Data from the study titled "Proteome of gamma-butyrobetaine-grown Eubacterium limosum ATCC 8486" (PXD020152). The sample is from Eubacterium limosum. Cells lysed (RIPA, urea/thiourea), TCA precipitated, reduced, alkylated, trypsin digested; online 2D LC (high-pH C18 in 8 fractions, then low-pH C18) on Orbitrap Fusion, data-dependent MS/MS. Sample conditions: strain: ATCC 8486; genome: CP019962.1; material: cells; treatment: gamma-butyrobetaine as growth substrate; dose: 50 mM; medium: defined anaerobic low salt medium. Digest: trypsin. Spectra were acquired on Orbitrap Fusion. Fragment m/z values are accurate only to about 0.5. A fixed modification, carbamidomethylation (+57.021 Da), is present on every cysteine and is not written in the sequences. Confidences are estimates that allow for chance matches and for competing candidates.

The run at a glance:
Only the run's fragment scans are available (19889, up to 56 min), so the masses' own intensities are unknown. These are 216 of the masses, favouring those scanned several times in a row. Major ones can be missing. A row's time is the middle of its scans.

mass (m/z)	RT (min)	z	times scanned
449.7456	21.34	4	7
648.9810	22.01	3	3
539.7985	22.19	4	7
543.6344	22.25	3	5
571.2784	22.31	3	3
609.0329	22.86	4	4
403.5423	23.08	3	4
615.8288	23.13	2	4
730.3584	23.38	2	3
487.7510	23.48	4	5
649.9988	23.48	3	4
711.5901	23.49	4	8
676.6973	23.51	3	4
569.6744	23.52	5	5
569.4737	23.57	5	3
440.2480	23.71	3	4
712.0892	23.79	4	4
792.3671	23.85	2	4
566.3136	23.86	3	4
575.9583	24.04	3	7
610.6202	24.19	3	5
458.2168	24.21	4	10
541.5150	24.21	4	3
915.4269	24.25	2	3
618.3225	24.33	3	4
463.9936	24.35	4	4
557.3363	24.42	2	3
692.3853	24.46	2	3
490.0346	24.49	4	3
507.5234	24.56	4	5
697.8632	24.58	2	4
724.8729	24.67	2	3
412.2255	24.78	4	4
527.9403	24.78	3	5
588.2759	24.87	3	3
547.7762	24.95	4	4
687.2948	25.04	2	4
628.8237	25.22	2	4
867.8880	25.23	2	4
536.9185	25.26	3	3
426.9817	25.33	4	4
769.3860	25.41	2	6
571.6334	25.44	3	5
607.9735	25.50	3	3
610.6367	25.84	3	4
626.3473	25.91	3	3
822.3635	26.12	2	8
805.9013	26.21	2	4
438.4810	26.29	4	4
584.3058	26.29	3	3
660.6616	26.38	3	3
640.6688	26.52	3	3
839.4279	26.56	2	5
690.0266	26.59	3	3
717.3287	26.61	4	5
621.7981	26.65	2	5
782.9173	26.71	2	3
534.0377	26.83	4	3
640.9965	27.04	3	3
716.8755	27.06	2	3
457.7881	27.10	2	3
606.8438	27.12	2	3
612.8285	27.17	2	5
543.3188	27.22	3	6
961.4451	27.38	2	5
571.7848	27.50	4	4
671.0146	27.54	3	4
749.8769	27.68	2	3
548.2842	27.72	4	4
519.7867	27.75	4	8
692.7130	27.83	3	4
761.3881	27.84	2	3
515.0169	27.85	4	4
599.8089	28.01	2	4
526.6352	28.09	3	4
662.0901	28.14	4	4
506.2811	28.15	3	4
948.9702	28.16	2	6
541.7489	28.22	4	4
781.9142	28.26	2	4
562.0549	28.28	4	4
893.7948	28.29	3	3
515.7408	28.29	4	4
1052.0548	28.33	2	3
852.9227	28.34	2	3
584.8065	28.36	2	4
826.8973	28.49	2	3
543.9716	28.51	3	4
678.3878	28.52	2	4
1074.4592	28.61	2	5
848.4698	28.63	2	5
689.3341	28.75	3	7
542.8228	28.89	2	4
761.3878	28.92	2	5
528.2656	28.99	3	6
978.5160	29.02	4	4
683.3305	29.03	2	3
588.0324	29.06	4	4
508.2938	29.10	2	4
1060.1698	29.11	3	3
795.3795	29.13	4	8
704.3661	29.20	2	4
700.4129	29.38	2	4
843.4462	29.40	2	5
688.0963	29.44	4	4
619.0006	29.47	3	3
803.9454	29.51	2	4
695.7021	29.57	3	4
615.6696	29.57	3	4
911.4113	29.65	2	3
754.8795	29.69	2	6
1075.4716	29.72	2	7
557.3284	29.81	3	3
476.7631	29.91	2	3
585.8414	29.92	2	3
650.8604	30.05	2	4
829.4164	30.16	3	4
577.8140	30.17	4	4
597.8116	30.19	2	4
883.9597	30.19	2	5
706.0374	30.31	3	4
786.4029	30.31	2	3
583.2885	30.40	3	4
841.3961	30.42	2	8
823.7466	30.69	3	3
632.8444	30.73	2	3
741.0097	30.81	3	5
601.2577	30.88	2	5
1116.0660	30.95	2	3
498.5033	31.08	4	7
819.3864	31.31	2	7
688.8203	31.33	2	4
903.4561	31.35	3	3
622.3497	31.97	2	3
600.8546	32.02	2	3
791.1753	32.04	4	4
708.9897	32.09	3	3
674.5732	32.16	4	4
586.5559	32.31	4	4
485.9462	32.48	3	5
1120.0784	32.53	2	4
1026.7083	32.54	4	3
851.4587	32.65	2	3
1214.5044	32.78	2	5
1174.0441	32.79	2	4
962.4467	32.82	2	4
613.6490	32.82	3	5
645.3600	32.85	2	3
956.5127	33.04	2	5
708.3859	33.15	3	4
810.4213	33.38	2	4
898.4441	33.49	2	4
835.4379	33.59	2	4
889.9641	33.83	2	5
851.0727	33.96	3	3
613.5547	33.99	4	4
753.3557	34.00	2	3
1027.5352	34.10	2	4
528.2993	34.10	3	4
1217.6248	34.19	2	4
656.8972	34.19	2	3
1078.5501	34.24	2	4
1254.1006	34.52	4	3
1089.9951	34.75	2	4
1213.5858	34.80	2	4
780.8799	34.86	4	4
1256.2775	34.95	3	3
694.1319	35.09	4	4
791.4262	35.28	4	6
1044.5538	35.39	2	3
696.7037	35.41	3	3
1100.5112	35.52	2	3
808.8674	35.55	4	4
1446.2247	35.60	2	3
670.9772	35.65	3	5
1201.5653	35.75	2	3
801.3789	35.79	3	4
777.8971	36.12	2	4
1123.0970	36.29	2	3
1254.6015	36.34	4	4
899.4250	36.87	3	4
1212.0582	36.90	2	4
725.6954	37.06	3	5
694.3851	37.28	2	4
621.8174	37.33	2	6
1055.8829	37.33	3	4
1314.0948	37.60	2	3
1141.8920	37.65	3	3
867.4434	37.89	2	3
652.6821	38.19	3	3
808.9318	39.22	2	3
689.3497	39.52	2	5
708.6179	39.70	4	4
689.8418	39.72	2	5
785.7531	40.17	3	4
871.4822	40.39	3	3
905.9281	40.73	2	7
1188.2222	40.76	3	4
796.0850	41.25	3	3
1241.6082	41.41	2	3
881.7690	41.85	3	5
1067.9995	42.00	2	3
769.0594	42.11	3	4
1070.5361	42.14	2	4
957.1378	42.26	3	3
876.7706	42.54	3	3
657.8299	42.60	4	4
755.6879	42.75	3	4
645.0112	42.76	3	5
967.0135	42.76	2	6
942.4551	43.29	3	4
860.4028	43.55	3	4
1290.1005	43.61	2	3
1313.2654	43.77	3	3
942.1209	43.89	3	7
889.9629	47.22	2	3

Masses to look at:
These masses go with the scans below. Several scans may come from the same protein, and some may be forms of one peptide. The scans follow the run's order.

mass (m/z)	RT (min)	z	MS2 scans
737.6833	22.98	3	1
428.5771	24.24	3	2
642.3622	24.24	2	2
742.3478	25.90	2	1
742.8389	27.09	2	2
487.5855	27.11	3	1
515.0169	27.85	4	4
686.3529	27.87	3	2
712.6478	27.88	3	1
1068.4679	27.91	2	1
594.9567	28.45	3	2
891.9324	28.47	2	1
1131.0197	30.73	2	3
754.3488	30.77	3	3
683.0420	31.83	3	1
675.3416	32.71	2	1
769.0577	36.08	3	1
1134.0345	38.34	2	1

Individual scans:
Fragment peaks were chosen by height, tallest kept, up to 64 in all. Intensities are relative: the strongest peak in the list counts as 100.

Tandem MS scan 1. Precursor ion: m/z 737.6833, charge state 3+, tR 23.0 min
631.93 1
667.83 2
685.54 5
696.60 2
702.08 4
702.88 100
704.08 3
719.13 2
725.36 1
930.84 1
Rank 1: none found

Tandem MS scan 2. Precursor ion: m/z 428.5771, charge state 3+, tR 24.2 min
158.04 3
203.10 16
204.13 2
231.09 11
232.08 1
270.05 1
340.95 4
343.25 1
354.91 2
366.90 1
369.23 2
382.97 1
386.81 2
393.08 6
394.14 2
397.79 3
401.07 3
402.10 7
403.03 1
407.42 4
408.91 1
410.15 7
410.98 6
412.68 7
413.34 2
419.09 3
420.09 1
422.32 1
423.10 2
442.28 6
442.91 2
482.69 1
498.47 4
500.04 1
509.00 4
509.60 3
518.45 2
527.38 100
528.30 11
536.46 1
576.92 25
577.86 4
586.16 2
Rank 1: MVGIVVVSHSQK - 99%
Annotated peaks: a2 (203.10); b2 (231.09); b4 (401.07); y8++ (442.28); y10++ (527.38); y11++ (576.92)

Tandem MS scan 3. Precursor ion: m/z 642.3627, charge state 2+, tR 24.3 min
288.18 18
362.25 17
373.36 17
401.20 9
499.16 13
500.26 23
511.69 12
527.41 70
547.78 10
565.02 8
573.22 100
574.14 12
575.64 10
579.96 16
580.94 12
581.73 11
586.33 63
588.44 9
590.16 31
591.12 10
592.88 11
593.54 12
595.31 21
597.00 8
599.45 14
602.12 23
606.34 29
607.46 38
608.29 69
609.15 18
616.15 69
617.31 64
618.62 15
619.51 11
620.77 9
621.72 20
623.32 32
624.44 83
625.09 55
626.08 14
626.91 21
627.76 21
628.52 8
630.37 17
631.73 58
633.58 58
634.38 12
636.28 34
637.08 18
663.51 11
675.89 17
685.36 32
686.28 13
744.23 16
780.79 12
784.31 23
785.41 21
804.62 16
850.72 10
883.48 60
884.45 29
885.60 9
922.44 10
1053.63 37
Rank 1: MVGIVVVSHSQK - 99%
Annotated peaks: b3 (288.18); y3 (362.25); b4 (401.20); y4 (499.16); b5 (500.26); y10++ (527.41); y5 (586.33); b6 (599.45); p-H2O++ (633.58); y6 (685.36); y6 13C (686.28); y7 (784.31); y8 (883.48); y8 13C (884.45); b9 (922.44); y10 (1053.63)

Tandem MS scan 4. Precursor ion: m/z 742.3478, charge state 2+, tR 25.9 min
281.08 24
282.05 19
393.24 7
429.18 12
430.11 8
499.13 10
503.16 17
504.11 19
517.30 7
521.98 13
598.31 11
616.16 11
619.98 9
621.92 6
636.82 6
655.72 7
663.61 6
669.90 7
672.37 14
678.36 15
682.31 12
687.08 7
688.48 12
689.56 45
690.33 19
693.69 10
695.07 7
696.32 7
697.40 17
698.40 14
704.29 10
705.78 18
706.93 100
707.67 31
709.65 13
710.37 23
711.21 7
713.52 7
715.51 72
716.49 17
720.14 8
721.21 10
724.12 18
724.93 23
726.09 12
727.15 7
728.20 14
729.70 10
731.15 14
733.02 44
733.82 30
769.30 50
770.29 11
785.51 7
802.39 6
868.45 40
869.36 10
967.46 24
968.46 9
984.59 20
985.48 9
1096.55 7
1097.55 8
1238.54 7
Rank 1: ATNTEVVSCEFAR - 99%
Annotated peaks: y3 (393.24); b5-H2O (499.13); b5 (517.30); b6-H2O (598.31); b6 (616.16); y5 (682.31); b7-H2O (697.40); y12++ (706.93); b7 (715.51); b7 13C (716.49); p-H2O++ (733.02); y6 (769.30); y6 13C (770.29); b8-NH3 (785.51); b8 (802.39); y7 (868.45); y7 13C (869.36); y8 (967.46); y8 13C (968.46); y9 (1096.55); b11 (1238.54)

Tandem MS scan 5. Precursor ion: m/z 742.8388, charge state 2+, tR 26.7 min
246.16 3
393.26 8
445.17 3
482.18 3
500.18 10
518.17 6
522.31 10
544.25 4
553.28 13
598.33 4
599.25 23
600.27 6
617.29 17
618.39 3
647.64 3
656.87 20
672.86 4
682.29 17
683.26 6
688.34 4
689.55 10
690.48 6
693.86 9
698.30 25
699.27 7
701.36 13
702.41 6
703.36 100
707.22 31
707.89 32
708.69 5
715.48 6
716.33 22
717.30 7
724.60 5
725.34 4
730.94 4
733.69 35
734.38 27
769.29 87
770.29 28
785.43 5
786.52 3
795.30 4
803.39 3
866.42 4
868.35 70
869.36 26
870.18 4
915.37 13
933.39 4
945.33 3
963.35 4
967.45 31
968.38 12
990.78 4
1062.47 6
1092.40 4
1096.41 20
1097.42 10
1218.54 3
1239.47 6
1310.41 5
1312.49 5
Against scan 4, the neutral mass is about 0.98 Da heavier. Recurring here: that scan's y3, y5, y6, y7, y8, y9 and y12++.
Rank 1: ATN[Deamidated]TEVVSCEFAR - 98%
Annotated peaks: y2 (246.16); y3 (393.26); b5-H2O (500.18); b5 (518.17); y4 (522.31); b6-H2O or y10++ (599.25); b6 (617.29); b6 13C (618.39); y11++ (656.87); y5 (682.29); y5 13C (683.26); a7 (688.34); b7-H2O (698.30); y12++ (707.22); b7 (716.33); b7 13C (717.30); p-H2O++ (733.69); y6 (769.29); y6 13C (770.29); b8-H2O (785.43); b8 (803.39); y7 (868.35); y7 13C (869.36); b9-H2O (945.33); b9 (963.35); y8 (967.45); y8 13C (968.38); b10 (1092.40); y9 (1096.41); y9 13C (1097.42); b11 (1239.47); b12 (1310.41); y11 (1312.49)

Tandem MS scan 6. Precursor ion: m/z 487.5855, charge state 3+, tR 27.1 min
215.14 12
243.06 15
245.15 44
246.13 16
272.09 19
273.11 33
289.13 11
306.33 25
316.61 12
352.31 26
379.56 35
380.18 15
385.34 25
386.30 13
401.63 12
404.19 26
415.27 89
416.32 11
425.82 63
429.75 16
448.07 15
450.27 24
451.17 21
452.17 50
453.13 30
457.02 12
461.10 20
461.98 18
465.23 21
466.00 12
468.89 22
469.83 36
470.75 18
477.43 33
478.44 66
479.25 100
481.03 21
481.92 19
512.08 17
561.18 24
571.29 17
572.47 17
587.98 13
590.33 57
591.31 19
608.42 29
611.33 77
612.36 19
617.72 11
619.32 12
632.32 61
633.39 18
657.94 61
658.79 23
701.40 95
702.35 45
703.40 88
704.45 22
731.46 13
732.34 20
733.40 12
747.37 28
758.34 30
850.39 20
Rank 1: TGAGPQVFAADEAVK - 99%
Annotated peaks: b7++ (306.33); y7++ (352.31); b8++ (379.56); b9++ (415.27); y8++ (425.82); y5 (561.18); y11++ (587.98); b13++ (608.42); b7 (611.33); b7 13C (612.36); y6 (632.32); y6 13C (633.39); b14++ (657.94); y7 (703.40); y7 13C (704.45); b8 (758.34); y8 (850.39)

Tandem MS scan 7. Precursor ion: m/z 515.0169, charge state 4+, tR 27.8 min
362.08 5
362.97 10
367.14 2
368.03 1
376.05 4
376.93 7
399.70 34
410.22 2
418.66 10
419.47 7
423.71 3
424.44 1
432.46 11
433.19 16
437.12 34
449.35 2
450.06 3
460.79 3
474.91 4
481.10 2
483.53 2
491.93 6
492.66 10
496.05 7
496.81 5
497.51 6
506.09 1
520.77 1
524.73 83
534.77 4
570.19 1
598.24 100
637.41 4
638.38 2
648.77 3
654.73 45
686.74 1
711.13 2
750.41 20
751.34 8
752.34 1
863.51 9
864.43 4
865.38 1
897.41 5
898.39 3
Rank 1: GGAGHGSLIIFGAEDVSDAKR - 90%
Annotated peaks: b5-H2O (362.08); b10++ (432.46); b6 (437.12); y10++ (524.73); y11++ (598.24); b8 (637.41); b8 13C (638.38); y12++ (654.73); y13++ (711.13); b9 (750.41); b9 13C (751.34); b10 (863.51); b10 13C (864.43)

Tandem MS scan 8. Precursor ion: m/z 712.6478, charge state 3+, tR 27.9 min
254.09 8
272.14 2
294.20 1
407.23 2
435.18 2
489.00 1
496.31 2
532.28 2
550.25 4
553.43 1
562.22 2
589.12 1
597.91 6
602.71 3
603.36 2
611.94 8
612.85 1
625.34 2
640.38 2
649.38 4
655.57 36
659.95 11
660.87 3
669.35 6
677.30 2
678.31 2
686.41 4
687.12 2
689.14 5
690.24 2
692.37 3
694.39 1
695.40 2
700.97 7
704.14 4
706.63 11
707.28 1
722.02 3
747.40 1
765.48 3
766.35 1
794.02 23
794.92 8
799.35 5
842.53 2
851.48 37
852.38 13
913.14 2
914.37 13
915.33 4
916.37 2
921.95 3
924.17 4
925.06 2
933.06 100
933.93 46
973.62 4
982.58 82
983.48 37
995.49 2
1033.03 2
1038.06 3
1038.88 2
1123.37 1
Rank 1: ATVYDGSYHEVDSSEMAFK - 99%
Annotated peaks: b3-H2O (254.09); a4 (407.23); b4 (435.18); b5 (550.25); b11++ (611.94); y17+++ (655.57); b12++ (669.35); p-H2O+++ (706.63); y12++ (722.02); y13++ (765.48); y14++ (794.02); y7 (799.35); y15++ (851.48); y8 (914.37); y8 13C (915.33); b17++ (921.95); y16++ (933.06); y17++ (982.58)

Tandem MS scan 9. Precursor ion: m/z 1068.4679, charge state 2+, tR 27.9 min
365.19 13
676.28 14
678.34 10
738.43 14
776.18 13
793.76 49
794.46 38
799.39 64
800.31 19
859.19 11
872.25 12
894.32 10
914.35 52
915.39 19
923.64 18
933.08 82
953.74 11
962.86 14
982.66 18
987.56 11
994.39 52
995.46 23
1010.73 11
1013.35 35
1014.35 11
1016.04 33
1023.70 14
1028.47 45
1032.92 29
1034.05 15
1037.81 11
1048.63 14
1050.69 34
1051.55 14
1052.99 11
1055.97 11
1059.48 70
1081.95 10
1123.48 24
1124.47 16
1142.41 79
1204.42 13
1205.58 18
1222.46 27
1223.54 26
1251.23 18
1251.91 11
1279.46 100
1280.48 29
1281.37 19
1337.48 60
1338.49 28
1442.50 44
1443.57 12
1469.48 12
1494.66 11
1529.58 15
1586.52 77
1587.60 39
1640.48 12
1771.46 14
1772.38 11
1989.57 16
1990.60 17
The same neutral mass as scan 8, in a different charge state and at about the same time. Shared peaks include scan 8's y7, y8, y14++, y16++ and y17++.
Rank 1: ATVYDGSYHEVDSSEMAFK - 99%
Annotated peaks: y3 (365.19); b7-H2O (676.28); y14++ (793.76); y7 (799.39); y7 13C (800.31); y8 (914.35); y8 13C (915.39); y16++ (933.08); y17++ (982.66); b9 (994.39); b9 13C (995.46); y9 (1013.35); y9 13C (1014.35); y18++ (1032.92); p-H2O++ (1059.48); b10 (1123.48); b10 13C (1124.47); y10 (1142.41); b11-H2O (1204.42); b11 (1222.46); b11 13C (1223.54); y11 (1279.46); y11 13C (1280.48); b12 (1337.48); b12 13C (1338.49); y12 (1442.50); y12 13C (1443.57); y13 (1529.58); y14 (1586.52); y14 13C (1587.60); b15 (1640.48)

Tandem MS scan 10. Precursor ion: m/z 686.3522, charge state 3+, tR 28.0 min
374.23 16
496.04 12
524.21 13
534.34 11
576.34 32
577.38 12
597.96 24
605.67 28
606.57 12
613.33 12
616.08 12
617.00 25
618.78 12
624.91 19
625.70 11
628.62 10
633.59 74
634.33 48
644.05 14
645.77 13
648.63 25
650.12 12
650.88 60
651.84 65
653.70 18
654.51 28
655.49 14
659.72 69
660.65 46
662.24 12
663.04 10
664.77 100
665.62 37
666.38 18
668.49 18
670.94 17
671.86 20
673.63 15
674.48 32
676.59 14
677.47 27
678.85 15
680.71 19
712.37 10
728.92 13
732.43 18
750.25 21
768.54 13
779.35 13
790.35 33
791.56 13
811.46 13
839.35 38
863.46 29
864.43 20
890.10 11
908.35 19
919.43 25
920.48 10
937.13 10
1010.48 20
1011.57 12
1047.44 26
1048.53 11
Same neutral mass as scan 7, in a different charge state and at about the same time. Recurring here: scan 7's b9, b10, y11++ and y12++.
Rank 1: GGAGHGSLIIFGAEDVSDAKR - 99%
Annotated peaks: y3 (374.23); b7 or y10++ (524.21); b12++ (534.34); y5 (576.34); y5 13C (577.38); y11++ (597.96); b14++ (634.33); y12++ (654.51); b16-H2O++ or b9-H2O (732.43); b9 (750.25); y7 (790.35); y16++ (839.35); b10 (863.46); b10 13C (864.43); y8 (919.43); y8 13C (920.48); b11 (1010.48); b11 13C (1011.57); y10 (1047.44); y10 13C (1048.53)

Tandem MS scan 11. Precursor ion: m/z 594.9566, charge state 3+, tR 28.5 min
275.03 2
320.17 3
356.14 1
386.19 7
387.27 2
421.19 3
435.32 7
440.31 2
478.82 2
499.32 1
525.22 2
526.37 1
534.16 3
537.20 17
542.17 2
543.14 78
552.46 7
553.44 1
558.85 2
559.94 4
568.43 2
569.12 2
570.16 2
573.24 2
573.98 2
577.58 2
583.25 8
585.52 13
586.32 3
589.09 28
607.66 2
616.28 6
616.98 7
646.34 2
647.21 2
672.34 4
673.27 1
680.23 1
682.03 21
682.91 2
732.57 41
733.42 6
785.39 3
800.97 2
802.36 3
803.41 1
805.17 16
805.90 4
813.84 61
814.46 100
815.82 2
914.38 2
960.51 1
Rank 1: GVYTMQFSHYEPVPK - 99%
Annotated peaks: b3 (320.17); b4 (421.19); y7++ (435.32); y8++ (478.82); y13-H2O+++ (537.20); y13+++ (543.14); p-H2O+++ (589.09); b11++ (672.34); y11++ (682.03); y6 or y12++ (732.57); y13-H2O++ (805.17); y13++ (813.84)

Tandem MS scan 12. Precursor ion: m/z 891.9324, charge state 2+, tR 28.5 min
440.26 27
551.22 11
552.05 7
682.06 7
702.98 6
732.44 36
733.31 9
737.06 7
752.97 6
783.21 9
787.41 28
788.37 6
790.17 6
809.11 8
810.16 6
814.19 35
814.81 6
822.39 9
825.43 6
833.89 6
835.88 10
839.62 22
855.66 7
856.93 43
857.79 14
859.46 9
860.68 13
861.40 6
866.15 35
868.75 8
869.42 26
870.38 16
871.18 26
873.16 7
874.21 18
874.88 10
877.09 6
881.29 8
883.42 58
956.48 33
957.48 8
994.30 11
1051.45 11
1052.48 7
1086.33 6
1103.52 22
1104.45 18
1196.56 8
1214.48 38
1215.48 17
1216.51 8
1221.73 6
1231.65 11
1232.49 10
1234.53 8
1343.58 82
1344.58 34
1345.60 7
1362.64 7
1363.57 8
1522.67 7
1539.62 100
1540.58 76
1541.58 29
Rank 1: GVYTMQFSHYEPVPK - 99%
Annotated peaks: y4 (440.26); y5-H2O (551.22); y6 or y12++ (732.44); y13++ (814.19); y7 (869.42); y7 13C (870.38); y8 (956.48); y8 13C (957.48); b9 (1051.45); b9 13C (1052.48); y9 (1103.52); y9 13C (1104.45); b10-H2O (1196.56); b10 (1214.48); b10 13C (1215.48); y10 (1231.65); y10 13C (1232.49); b11 (1343.58); b11 13C (1344.58); y11 (1362.64); b13-NH3 (1522.67); b13 (1539.62); b13 13C (1540.58)

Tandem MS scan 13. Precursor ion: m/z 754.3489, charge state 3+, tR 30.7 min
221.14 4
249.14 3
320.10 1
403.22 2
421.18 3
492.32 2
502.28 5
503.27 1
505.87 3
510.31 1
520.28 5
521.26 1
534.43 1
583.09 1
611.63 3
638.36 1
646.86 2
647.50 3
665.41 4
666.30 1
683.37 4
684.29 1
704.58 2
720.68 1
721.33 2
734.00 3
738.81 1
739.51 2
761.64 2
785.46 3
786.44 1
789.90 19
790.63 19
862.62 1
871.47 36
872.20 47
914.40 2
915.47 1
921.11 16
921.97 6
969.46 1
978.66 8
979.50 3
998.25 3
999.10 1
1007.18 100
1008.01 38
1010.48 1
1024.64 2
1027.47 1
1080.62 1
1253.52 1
Rank 1: TFGDVYGNDAGHLEFQYTAR - 99%
Annotated peaks: a2 (221.14); b2 (249.14); b4 (421.18); b5-H2O (502.28); b5-H2O 13C (503.27); b5 (520.28); b5 13C (521.26); y10++ (611.63); y11++ (646.86); b6 (683.37); b6 13C (684.29); y6 (785.46); y6 13C (786.44); y14++ (789.90); y15++ (871.47); y7 (914.40); y7 13C (915.47); y16++ (921.11); y17++ (978.66); y18++ (1007.18)

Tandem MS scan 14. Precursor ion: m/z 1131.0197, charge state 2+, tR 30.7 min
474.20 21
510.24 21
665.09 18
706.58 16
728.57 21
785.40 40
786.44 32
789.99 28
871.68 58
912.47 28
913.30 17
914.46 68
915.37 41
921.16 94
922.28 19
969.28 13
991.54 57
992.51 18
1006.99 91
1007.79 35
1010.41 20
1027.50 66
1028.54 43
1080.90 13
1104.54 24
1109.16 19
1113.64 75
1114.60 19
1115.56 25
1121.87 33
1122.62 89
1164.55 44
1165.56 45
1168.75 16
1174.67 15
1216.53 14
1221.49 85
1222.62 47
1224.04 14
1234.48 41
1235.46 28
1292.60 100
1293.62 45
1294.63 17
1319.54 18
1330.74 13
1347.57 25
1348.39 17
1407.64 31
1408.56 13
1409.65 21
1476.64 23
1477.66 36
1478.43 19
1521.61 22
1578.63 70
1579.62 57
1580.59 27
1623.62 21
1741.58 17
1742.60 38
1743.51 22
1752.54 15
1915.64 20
Same neutral mass as scan 13, at another charge and at about the same time. Recurring here: that scan's y6, y7, y14++, y15++, y16++ and y18++.
Rank 1: TFGDVYGNDAGHLEFQYTAR - 99%
Annotated peaks: y4 (510.24); y6 (785.40); y14++ (789.99); y15++ (871.68); y7 (914.46); y7 13C (915.37); y16++ (921.16); b9 (969.28); y18++ (1006.99); y8-NH3 (1010.41); y8 (1027.50); y8 13C (1028.54); p-H2O++ (1121.87); y9 (1164.55); b12-H2O (1216.53); y10 (1221.49); y10 13C (1222.62); b12 (1234.48); b12 13C (1235.46); y11 (1292.60); y11 13C (1293.62); a13 (1319.54); b13 (1347.57); b13 13C (1348.39); y12 (1407.64); y12 13C (1408.56); b14 (1476.64); y13 (1521.61); y14 (1578.63); y14 13C (1579.62); b15 (1623.62)

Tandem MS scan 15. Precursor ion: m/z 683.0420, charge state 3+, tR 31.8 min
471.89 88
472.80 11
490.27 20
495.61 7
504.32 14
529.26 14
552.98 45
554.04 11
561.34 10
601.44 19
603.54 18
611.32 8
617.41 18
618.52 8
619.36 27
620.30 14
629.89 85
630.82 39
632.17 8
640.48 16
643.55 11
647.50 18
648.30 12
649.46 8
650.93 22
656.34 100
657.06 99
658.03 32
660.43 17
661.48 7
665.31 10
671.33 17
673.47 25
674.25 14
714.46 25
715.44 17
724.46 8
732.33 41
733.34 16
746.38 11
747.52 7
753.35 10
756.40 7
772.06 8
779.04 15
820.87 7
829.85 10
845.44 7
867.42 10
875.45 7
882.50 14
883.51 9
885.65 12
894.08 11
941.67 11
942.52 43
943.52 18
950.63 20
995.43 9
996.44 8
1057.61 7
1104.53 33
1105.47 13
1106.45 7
Rank 1: KIYVLEENDPILETEIK as its M+1 isotope - 90%
Annotated peaks: y8++ (471.89); y4 (490.27); b4 (504.32); y9++ (529.26); b9++ (552.98); b10++ (601.44); b5 (617.41); b5 13C (618.52); y5 (619.36); y5 13C (620.30); y11++ (650.93); b12++ or y6-H2O (714.46); y6 (732.33); y6 13C (733.34); b6 (746.38); y13++ (772.06); b13++ (779.04); y7 (845.44); b7 (875.45); b15++ or y15-H2O++ (894.08); b16-H2O++ (941.67); y8 (942.52); y8 13C (943.52); b16++ or y16-H2O++ (950.63); y9 (1057.61); b9 (1104.53); b9 13C (1105.47)

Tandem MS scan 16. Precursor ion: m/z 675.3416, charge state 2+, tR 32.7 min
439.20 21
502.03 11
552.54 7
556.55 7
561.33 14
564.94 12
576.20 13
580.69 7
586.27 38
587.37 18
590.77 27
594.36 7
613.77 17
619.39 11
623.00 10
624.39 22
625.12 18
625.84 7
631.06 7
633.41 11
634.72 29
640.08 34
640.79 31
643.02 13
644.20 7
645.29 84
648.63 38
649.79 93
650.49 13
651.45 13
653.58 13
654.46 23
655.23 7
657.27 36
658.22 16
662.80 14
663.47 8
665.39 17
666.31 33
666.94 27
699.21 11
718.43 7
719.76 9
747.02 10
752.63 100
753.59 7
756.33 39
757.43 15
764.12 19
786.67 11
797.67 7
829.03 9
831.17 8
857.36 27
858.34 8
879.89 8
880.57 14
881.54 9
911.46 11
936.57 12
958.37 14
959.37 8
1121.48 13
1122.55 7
Rank 1: IDYTTGLFTYR - 99%
Annotated peaks: y3 (439.20); y9++ (561.33); b5-H2O (576.20); y4 (586.27); y4 13C (587.37); b5 (594.36); p-H2O++ (666.31); y5 (699.21); y6 (756.33); y6 13C (757.43); y7 (857.36); y7 13C (858.34); b8 (911.46); y8 (958.37); y8 13C (959.37); y9 (1121.48); y9 13C (1122.55)

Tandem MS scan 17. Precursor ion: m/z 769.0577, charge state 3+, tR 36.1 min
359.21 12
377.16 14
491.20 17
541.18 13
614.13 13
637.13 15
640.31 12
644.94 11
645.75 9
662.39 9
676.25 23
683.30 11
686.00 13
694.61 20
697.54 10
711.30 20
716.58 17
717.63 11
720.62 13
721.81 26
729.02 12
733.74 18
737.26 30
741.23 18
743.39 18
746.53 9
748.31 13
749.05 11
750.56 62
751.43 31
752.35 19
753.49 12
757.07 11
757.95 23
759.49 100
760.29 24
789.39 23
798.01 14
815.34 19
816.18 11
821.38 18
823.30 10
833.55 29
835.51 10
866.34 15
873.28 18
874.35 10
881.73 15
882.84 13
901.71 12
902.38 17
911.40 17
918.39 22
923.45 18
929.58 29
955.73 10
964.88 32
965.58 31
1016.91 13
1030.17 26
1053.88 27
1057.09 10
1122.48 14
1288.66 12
Rank 1: AALEAAIANNADYVEIDIAETK - 90%
Annotated peaks: y3 (377.16); b7 (640.31); b13++ (644.94); y6 (676.25); b14++ (694.61); b8 (711.30); y7 (789.39); y14++ (798.01); b16++ (815.34); y15++ (833.55); y8 (918.39); b18++ (929.58); b19++ (964.88); b13 (1288.66)

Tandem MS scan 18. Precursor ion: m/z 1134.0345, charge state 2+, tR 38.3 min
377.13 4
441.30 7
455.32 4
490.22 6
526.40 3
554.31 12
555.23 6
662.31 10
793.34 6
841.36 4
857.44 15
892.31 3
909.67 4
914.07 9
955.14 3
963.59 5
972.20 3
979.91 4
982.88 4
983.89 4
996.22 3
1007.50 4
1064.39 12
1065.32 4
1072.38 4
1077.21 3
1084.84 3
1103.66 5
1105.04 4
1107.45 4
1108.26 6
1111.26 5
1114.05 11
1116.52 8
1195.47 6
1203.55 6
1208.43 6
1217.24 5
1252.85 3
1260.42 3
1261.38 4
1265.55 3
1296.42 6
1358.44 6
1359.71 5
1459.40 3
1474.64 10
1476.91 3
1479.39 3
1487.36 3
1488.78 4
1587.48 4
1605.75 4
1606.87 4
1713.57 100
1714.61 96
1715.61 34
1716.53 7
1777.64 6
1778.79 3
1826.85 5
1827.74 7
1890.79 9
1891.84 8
Rank 1: LEVVIPEEYMGDVMGDIN[Deamidated]SR - 95%
Annotated peaks: y3 (377.13); b4 (441.30); y4 (490.22); a5 (526.40); b5 (554.31); b5 13C (555.23); y6 (662.31); y7 (793.34); y15++ (857.44); y8 (892.31); y16++ (914.07); y17++ (963.59); y9 (1007.50); y10 (1064.39); y10 13C (1065.32); b9 (1072.38); y11 (1195.47); b10 (1203.55); b11 (1260.42); y12 (1358.44); b13 (1474.64); b14 (1605.75); b14 13C (1606.87); y15 (1713.57); y15 13C (1714.61); b16 (1777.64); b16 13C (1778.79); y16 (1826.85); y16 13C (1827.74); b17 (1890.79); b17 13C (1891.84)

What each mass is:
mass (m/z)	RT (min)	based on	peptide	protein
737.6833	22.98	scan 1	no label	-
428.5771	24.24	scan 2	MVGIVVVSHSQK	dhaM
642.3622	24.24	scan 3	MVGIVVVSHSQK	dhaM
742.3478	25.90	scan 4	ATNTEVVSCEFAR	pduB
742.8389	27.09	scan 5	ATN[Deamidated]TEVVSCEFAR	pduB
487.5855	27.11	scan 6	TGAGPQVFAADEAVK	pduB
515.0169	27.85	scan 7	GGAGHGSLIIFGAEDVSDAKR	pduB
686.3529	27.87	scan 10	GGAGHGSLIIFGAEDVSDAKR	pduB
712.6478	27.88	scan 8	ATVYDGSYHEVDSSEMAFK	fusA
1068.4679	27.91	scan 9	ATVYDGSYHEVDSSEMAFK	fusA
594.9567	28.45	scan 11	GVYTMQFSHYEPVPK	fusA
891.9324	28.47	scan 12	GVYTMQFSHYEPVPK	fusA
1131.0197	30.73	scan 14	TFGDVYGNDAGHLEFQYTAR	pduB
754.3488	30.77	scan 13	TFGDVYGNDAGHLEFQYTAR	pduB
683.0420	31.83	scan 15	KIYVLEENDPILETEIK as its M+1 isotope	Indolepyruvate oxidoreductase subunit IorA (A0AAC9W4A9)
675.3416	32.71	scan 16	IDYTTGLFTYR	GGDEF domain-containing protein (A0AAC9QV23)
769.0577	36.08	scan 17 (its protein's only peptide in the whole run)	AALEAAIANNADYVEIDIAETK	GP-PDE domain-containing protein (A0AAC9QSY7) (rests on one peptide)
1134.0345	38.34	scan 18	LEVVIPEEYMGDVMGDIN[Deamidated]SR	fusA

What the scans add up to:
- Scans 4, 5, 6, 7, 10, 13 and 14: 4 peptides of Microcompartment protein PduB (pduB, A0A0U3E083). These scans cover residues 78-105, 109-129 and 141-160 of its 261 residues.
- Scans 8, 9, 11, 12 and 18: 3 peptides of Elongation factor G (fusA, A0AAC9QT44). These scans cover residues 563-581, 606-625 and 665-679 of its 691 residues.